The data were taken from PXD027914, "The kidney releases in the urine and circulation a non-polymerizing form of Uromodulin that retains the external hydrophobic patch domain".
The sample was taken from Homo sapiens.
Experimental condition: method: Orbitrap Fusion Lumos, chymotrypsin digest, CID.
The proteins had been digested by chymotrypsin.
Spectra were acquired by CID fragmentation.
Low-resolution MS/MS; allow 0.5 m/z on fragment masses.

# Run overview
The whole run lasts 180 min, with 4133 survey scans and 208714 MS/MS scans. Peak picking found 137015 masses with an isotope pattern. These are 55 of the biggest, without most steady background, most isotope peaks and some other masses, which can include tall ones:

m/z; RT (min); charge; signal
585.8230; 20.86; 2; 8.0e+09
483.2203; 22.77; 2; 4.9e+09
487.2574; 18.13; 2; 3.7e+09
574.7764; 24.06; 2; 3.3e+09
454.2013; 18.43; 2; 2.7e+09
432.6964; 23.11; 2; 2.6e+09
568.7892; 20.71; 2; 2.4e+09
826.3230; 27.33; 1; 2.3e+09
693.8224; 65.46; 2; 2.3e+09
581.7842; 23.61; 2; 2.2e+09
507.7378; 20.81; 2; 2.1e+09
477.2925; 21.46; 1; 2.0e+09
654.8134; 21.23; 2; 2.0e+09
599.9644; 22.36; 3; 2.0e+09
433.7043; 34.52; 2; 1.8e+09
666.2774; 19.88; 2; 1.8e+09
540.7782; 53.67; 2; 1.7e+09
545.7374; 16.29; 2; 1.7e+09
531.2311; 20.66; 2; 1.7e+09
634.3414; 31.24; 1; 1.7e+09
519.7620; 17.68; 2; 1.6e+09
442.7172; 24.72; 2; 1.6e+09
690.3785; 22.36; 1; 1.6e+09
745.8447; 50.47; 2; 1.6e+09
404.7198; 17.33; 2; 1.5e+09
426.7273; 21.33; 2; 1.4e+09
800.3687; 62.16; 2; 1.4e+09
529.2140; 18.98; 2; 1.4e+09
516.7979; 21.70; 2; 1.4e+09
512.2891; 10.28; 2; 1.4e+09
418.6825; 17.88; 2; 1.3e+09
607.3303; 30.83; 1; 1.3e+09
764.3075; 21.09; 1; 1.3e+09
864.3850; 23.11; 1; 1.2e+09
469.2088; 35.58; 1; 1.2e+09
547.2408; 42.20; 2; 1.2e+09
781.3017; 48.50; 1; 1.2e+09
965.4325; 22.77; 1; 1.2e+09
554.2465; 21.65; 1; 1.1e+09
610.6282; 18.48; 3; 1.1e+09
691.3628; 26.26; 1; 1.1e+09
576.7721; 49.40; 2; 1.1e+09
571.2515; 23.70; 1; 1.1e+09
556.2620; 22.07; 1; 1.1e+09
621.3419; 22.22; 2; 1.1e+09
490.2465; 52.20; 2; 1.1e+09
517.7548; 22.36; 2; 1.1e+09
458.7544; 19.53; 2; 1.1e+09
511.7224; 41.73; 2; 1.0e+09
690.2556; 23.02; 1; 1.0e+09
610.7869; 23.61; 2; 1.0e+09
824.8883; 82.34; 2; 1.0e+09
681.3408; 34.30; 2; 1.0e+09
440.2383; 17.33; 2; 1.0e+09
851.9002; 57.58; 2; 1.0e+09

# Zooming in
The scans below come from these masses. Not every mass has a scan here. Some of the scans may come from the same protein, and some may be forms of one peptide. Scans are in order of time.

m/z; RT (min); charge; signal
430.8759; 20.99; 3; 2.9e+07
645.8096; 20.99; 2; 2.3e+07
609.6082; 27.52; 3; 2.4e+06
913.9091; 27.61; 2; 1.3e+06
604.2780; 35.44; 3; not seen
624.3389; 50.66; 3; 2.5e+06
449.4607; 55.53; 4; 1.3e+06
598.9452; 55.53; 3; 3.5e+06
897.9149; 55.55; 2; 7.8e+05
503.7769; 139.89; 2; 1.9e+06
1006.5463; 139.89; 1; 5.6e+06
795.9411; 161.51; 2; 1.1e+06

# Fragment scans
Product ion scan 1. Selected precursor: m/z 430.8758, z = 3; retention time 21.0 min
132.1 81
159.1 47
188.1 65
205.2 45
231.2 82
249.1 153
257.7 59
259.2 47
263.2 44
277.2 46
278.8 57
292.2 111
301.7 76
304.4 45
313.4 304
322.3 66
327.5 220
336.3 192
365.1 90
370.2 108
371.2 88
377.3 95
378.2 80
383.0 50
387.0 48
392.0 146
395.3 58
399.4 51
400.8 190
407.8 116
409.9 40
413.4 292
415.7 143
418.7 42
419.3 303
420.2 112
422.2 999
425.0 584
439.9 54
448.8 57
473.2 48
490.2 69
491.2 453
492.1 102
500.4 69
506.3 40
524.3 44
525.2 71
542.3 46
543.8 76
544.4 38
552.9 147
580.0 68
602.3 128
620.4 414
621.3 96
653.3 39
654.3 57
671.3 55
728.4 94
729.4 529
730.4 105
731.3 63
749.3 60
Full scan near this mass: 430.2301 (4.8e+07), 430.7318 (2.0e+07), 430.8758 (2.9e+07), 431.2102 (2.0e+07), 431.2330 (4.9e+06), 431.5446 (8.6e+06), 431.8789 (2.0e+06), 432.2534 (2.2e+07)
What each peak is:
* 205.2 = y1 +W
* 292.2 = y2 +S
* 491.2 = y4 +AK
* 620.4 = y5 +E
* 749.3 = y6 +E
* 448.8 = y7(2+) +F
* 395.3 = b3 +KHE
* 542.3 = b4 +F
* 671.3 = b5 +E
* 336.3 = b5(2+)
* 400.8 = b6(2+) +E
* 500.4 = b8(2+) +AK
* 543.8 = b9(2+) +S
* 473.2 = y4-H2O
* 249.1 = b2-NH3
* 377.3 = b3-H2O
* 524.3 = b4-H2O
* 525.2 = b4-NH3
* 425.0 = precursor-H2O(3+)
* 159.1 = imm(W)
* 492.1 = y4 13C
* 621.3 = y5 13C
Peptide candidates: {"KHEFEEAKSW": "high, 99%"}

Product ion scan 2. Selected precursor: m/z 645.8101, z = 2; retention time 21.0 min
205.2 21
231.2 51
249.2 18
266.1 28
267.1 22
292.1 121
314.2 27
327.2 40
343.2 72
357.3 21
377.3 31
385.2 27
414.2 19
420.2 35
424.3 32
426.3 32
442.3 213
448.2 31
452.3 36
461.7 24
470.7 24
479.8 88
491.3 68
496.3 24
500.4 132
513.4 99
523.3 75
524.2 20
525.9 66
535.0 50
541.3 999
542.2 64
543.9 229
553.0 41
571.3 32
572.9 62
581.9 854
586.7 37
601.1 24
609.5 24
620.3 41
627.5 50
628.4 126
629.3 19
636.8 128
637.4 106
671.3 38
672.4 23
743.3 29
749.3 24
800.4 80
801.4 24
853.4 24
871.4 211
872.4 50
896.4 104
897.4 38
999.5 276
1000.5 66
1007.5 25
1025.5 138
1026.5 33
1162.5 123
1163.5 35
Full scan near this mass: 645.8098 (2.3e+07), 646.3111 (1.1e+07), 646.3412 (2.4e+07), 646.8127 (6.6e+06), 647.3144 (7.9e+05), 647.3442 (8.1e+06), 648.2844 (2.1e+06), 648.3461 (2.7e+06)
Same neutral mass as scan 1, at another charge and at about the same time. Recurring here: scan 1's b5, b8(2+), b9(2+), y1, y2, y4, y5 and y6.
What each peak is:
* 205.2 = y1 +W
* 292.1 = y2 +S
* 420.2 = y3 +K
* 491.3 = y4 +A
* 620.3 = y5 +E
* 749.3 = y6 +E
* 896.4 = y7 +F
* 1025.5 = y8 +E
* 513.4 = y8(2+)
* 1162.5 = y9 +H
* 581.9 = y9(2+)
* 266.1 = b2 +KH
* 671.3 = b5 +EFE
* 800.4 = b6 +E
* 871.4 = b7 +A
* 999.5 = b8 +K
* 500.4 = b8(2+)
* 543.9 = b9(2+) +S
* 1007.5 = y8-H2O
* 249.2 = b2-NH3
* 377.3 = b3-H2O
* 853.4 = b7-H2O
* 636.8 = precursor-H2O(2+)
* 801.4 = b6 13C
* 872.4 = b7 13C
* 897.4 = y7 13C
* 1000.5 = b8 13C
* 1026.5 = y8 13C
* 1163.5 = y9 13C
Peptide candidates: {"KHEFEEAKSW": "high, 99%"}

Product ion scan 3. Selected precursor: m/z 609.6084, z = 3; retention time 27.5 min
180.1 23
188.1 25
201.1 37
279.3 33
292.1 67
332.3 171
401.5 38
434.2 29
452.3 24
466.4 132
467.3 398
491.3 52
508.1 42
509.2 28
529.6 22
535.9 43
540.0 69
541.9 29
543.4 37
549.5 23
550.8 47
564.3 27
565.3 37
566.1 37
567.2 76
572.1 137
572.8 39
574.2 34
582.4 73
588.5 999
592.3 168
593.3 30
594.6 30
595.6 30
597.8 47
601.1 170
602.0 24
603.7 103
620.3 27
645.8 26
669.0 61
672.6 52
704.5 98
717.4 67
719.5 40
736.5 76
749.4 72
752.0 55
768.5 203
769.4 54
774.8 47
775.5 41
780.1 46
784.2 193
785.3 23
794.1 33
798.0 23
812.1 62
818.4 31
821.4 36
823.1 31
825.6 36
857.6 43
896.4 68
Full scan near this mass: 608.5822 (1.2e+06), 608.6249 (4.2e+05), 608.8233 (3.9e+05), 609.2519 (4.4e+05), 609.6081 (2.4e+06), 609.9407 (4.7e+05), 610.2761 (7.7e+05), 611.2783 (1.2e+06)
Relative to scan 2, this peptide measures about 536.20 Da heavier. Recurring here: that scan's y2, y4, y5, y6 and y7. Shifted by that mass, divided by the ion's charge: that scan's b8(2+) to 768.5 (b12(2+) here).
What each peak is:
* 292.1 = y2 +SW
* 491.3 = y4 +AK
* 620.3 = y5 +E
* 749.4 = y6 +E
* 896.4 = y7 +F
* 784.2 = y12(2+)
* 572.1 = y13(3+) +M[+15.9949]
* 466.4 = b7(2+)
* 704.5 = b11(2+)
* 768.5 = b12(2+) +K
* 603.7 = precursor-H2O(3+)
Peptide candidates: {"IM[+15.9949]EM[+15.9949]KHEFEEAKSW": "high, 99%"}

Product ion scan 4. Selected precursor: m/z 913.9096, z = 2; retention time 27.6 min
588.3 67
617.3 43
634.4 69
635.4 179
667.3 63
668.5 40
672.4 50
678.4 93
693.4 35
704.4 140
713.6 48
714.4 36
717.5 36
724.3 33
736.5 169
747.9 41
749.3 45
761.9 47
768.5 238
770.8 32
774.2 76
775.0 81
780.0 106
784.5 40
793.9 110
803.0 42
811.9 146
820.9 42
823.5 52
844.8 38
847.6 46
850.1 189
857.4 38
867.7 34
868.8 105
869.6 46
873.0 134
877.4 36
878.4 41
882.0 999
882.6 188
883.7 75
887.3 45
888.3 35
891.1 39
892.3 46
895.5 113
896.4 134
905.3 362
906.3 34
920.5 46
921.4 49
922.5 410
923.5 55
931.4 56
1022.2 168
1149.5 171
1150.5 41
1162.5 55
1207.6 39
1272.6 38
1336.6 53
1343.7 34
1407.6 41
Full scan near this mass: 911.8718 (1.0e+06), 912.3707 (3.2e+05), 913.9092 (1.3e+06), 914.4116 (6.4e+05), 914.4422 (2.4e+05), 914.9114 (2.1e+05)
Same neutral mass as scan 3, in a different charge state and at about the same time. Shared peaks include that scan's b11(2+), b12(2+), y6 and y7.
What each peak is:
* 749.3 = y6
* 896.4 = y7 +F
* 1162.5 = y9 +HE
* 931.4 = b7
* 1207.6 = b9 +FE
* 1336.6 = b10 +E
* 1407.6 = b11 +A
* 704.4 = b11(2+)
* 768.5 = b12(2+) +K
* 811.9 = b13(2+) +S
* 878.4 = y7-H2O
* 1272.6 = y10-H2O
* 775.0 = y12-H2O(2+)
* 905.3 = precursor-H2O(2+)
Peptide candidates: {"IM[+15.9949]EM[+15.9949]KHEFEEAKSW": "high, 99%"}

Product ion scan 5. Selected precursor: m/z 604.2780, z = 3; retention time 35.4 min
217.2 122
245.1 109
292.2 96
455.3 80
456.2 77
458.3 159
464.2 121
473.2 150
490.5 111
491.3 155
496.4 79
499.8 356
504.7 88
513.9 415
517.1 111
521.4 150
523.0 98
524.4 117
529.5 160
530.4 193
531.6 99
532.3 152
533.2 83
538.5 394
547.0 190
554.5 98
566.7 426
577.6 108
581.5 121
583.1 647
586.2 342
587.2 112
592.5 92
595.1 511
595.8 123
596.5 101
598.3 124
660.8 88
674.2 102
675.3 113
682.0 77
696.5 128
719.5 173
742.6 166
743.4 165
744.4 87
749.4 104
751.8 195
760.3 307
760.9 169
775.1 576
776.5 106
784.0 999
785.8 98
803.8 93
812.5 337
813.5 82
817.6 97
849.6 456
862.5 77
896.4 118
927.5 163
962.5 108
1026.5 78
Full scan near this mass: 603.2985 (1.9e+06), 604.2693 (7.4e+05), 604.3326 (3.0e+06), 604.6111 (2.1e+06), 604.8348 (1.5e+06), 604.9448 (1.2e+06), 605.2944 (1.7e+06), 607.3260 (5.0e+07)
Against scan 3, the neutral mass is about 15.99 Da lighter. Shared peaks include that scan's y2, y4, y6, y7 and y12(2+). Shifted by that mass, divided by the ion's charge: scan 3's b7(2+) to 458.3, b11(2+) to 696.5, b12(2+) to 760.3, y13(3+) to 566.7.
What each peak is:
* 292.2 = y2 +SW
* 491.3 = y4 +AK
* 749.4 = y6 +EE
* 896.4 = y7 +F
* 719.5 = y11(2+)
* 784.0 = y12(2+) +E
* 849.6 = y13(2+) +M
* 566.7 = y13(3+)
* 245.1 = b2 +IM
* 458.3 = b7(2+)
* 596.5 = b9(2+) +FE
* 660.8 = b10(2+) +E
* 696.5 = b11(2+) +A
* 760.3 = b12(2+) +K
* 803.8 = b13(2+) +S
* 217.2 = a2
* 523.0 = b8-H2O(2+) or y12(3+)
* 598.3 = precursor-H2O(3+)
Peptide candidates: {"IMEM[+15.9949]KHEFEEAKSW": "high, 99%"}

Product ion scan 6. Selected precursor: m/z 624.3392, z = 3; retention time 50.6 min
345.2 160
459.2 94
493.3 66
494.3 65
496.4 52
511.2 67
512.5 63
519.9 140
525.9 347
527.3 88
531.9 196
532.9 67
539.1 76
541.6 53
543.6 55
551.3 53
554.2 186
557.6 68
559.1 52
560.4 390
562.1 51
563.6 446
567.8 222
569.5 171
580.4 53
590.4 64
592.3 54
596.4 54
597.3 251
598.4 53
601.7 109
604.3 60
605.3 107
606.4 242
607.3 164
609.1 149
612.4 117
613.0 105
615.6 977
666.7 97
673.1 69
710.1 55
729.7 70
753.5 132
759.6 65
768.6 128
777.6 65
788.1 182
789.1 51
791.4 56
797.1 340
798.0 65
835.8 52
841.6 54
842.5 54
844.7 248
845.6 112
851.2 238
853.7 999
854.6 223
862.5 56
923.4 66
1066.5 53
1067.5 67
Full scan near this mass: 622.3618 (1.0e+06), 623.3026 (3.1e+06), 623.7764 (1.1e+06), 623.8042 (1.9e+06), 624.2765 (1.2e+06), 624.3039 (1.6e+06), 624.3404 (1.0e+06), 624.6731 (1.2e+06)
What each peak is:
* 791.4 = y8
* 560.4 = y11(2+) +ISK
* 609.1 = y12(2+) +P
* 673.1 = y13(2+) +K
* 729.7 = y14(2+) +L
* 851.2 = y16(2+) +NE
* 567.8 = y16(3+)
* 527.3 = b5
* 666.7 = b13(2+)
* 710.1 = b14(2+) +S
* 753.5 = b15(2+) +S
* 797.1 = b16(2+) +S
* 853.7 = b17(2+) +L
* 788.1 = b16-H2O(2+)
* 844.7 = b17-H2O(2+)
* 531.9 = b10-H2O(2+) or b16(3+)
* 569.5 = b11(2+) or b17(3+)
Peptide candidates: {"GLNELKPISKGGHSSSLF": "high, 99%"}

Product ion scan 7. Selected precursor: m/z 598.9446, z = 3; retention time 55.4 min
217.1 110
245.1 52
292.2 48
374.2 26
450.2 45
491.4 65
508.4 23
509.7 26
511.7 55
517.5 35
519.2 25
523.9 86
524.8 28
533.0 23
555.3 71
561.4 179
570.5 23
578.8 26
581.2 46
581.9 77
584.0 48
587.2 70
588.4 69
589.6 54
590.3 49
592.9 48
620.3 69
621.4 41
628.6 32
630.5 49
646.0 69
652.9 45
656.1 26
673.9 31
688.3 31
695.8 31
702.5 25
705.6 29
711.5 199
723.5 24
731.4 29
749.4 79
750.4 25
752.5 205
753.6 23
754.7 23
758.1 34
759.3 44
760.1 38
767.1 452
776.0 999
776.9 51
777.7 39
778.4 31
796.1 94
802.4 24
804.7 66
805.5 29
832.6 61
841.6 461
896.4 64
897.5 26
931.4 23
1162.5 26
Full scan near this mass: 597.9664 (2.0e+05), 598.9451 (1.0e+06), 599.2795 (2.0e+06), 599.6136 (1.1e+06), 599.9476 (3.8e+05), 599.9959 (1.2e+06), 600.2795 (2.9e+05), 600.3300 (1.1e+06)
Relative to scan 5, the neutral mass is about 16.00 Da lighter. Shared peaks include scan 5's b2, y2, y4, y6 and y7. Shifted by that mass, divided by the ion's charge: that scan's b7(2+) to 450.2, b10(2+) to 652.9, b11(2+) to 688.3, b13(2+) to 796.1, y11(2+) to 711.5.
What each peak is:
* 292.2 = y2 +SW
* 491.4 = y4 +AK
* 620.3 = y5 +E
* 749.4 = y6 +E
* 896.4 = y7 +F
* 1162.5 = y9 +HE
* 581.9 = y9(2+)
* 646.0 = y10(2+) +K
* 711.5 = y11(2+) +M
* 776.0 = y12(2+) +E
* 841.6 = y13(2+) +M
* 561.4 = y13(3+)
* 245.1 = b2 +IM
* 374.2 = b3 +E
* 450.2 = b7(2+)
* 523.9 = b8(2+) +F
* 652.9 = b10(2+) +EE
* 688.3 = b11(2+) +A
* 796.1 = b13(2+) +KS
* 731.4 = y6-H2O
* 767.1 = y12-H2O(2+)
* 217.1 = a2
* 752.5 = b12(2+) or b6-H2O
* 750.4 = y6 13C
* 897.5 = y7 13C
Peptide candidates: {"IMEMKHEFEEAKSW": "high, 99%"}

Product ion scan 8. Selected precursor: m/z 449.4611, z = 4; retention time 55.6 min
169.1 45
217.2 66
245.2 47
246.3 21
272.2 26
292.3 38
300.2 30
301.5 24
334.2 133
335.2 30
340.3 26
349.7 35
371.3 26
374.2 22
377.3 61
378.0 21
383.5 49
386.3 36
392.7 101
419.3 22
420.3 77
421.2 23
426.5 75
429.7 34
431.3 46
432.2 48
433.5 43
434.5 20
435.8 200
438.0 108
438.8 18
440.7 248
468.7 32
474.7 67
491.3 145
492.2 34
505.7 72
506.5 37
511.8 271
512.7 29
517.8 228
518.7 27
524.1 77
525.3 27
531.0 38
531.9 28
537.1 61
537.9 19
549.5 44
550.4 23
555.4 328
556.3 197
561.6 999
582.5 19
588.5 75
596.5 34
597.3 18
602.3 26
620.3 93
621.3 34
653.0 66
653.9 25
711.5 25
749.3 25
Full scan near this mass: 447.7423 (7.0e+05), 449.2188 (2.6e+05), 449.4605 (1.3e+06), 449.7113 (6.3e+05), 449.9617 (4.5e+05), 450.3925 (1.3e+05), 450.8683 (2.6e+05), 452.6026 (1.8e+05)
The same neutral mass as scan 7, at another charge and at about the same time. The peaks in common include that scan's b2, b3, y4, y5, y6 and y13(3+).
What each peak is:
* 420.3 = y3 +KSW
* 491.3 = y4 +A
* 620.3 = y5 +E
* 749.3 = y6 +E
* 517.8 = y12(3+)
* 561.6 = y13(3+) +M
* 245.2 = b2 +IM
* 374.2 = b3 +E
* 392.7 = b9(3+)
* 435.8 = b10(3+) +E
* 602.3 = y5-H2O
* 555.4 = y13-H2O(3+)
* 217.2 = a2
* 421.2 = y3 13C
* 492.2 = y4 13C
* 621.3 = y5 13C
Peptide candidates: {"IMEMKHEFEEAKSW": "high, 99%"}

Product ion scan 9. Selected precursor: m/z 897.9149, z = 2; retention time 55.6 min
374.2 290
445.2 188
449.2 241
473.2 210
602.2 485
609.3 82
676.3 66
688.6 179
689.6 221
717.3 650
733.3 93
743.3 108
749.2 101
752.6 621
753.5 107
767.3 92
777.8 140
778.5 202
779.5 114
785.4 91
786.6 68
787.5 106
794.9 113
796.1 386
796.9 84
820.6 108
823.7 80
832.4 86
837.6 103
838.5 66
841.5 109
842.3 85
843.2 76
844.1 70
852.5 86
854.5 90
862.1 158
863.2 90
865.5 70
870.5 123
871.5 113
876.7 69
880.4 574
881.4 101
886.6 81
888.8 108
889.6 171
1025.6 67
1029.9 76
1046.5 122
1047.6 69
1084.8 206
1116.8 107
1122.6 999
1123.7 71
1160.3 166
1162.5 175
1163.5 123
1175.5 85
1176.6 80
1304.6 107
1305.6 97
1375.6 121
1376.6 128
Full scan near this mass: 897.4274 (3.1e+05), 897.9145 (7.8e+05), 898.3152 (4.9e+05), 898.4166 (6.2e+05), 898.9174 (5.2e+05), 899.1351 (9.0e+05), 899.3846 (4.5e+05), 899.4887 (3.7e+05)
Same neutral mass as scan 7, in a different charge state and at about the same time. Recurring here: that scan's b3, b13(2+), y6, y9 and y13(2+).
What each peak is:
* 749.2 = y6
* 1025.6 = y8 +EF
* 1162.5 = y9 +H
* 841.5 = y13(2+)
* 374.2 = b3 +IME
* 1046.5 = b8
* 1175.5 = b9 +E
* 1304.6 = b10 +E
* 1375.6 = b11 +A
* 752.6 = b12(2+) +K
* 796.1 = b13(2+) +S
* 473.2 = y4-H2O
* 602.2 = y5-H2O
* 888.8 = precursor-H2O(2+)
* 1047.6 = b8 13C
* 1163.5 = y9 13C
* 1305.6 = b10 13C
* 1376.6 = b11 13C
Peptide candidates: {"IMEMKHEFEEAKSW": "high, 99%"}

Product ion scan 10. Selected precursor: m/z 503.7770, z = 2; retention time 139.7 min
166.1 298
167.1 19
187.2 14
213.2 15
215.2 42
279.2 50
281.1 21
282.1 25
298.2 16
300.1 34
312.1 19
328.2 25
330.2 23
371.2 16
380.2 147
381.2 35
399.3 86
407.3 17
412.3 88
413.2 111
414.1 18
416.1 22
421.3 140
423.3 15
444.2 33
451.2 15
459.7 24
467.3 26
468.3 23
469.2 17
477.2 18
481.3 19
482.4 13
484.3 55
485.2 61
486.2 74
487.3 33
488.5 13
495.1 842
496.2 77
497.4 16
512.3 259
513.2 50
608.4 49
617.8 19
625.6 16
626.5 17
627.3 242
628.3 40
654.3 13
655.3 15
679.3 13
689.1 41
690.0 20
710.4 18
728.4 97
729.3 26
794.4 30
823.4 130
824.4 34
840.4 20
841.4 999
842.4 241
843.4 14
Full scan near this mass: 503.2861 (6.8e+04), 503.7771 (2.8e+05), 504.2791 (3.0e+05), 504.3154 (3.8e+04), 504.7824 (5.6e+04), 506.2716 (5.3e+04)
What each peak is:
* 166.1 = y1 +F
* 279.2 = y2 +L
* 380.2 = y3 +T
* 608.4 = y5 +LD
* 794.4 = y7 +DA
* 328.2 = b3 +IVD
* 399.3 = b4 +A
* 512.3 = b5 +L
* 627.3 = b6 +D
* 728.4 = b7 +T
* 841.4 = b8 +L
* 823.4 = b8-H2O
* 300.1 = a3
* 484.3 = a5
* 513.2 = b5 13C
* 628.3 = b6 13C
* 729.3 = b7 13C
* 824.4 = b8-H2O 13C
* 842.4 = b8 13C
Peptide candidates: {"IVDALDTLF": "high, 99%"}

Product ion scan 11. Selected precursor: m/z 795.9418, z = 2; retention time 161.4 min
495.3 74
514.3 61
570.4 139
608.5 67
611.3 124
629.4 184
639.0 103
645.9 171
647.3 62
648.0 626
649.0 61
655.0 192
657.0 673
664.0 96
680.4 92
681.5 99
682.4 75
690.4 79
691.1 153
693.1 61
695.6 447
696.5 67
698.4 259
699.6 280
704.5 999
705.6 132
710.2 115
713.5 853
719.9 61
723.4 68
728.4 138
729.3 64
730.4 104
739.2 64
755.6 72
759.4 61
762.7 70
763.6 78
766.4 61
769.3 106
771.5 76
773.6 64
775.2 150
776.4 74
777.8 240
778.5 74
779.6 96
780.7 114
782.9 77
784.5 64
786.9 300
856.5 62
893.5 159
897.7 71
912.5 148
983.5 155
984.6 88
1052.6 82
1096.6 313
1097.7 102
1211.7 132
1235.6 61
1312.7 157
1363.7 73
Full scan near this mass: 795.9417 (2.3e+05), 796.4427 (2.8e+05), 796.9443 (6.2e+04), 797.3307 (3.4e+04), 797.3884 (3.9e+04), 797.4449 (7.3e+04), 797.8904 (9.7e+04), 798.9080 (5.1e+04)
Against scan 10, this peptide measures about 584.33 Da heavier. Shifted by that mass: scan 10's b3 to 912.5 (b9 here), b4 to 983.5 (b10 here), b5 to 1096.6 (b11 here), b6 to 1211.7 (b12 here), b7 to 1312.7 (b13 here).
What each peak is:
* 495.3 = y4
* 893.5 = y8
* 1235.6 = y12
* 1363.7 = y13 +K
* 698.4 = b7
* 912.5 = b9 +VD
* 983.5 = b10 +A
* 1096.6 = b11 +L
* 1211.7 = b12 +D
* 1312.7 = b13 +T
* 657.0 = b13(2+)
* 713.5 = b14(2+) +L
* 680.4 = b7-H2O
* 648.0 = b13-H2O(2+)
* 704.5 = b14-H2O(2+)
* 786.9 = precursor-H2O(2+)
* 984.6 = b10 13C
* 1097.7 = b11 13C
Peptide candidates: {"NIKGATIVDALDTLF": "high, 99%"}

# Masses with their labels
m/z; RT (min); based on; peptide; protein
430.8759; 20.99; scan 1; KHEFEEAKSW; MAN1A1
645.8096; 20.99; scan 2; KHEFEEAKSW; MAN1A1
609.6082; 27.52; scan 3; IM[+15.9949]EM[+15.9949]KHEFEEAKSW; MAN1A1
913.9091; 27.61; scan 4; IM[+15.9949]EM[+15.9949]KHEFEEAKSW; MAN1A1
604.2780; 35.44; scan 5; IMEM[+15.9949]KHEFEEAKSW; MAN1A1
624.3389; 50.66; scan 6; GLNELKPISKGGHSSSLF; MAN1A1
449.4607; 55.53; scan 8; IMEMKHEFEEAKSW; MAN1A1
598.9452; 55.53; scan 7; IMEMKHEFEEAKSW; MAN1A1
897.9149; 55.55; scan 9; IMEMKHEFEEAKSW; MAN1A1
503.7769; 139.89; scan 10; IVDALDTLF; MAN1A1
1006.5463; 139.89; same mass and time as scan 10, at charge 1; IVDALDTLF; MAN1A1
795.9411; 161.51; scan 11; NIKGATIVDALDTLF; MAN1A1

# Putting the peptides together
- Scans 1, 2, 3, 4, 5, 6, 7, 8, 9, 10 and 11: 5 peptides of Mannosyl-oligosaccharide 1,2-alpha-mannosidase IA (MAN1A1, P33908). These scans cover residues 216-233 and 235-263 of its 653 residues.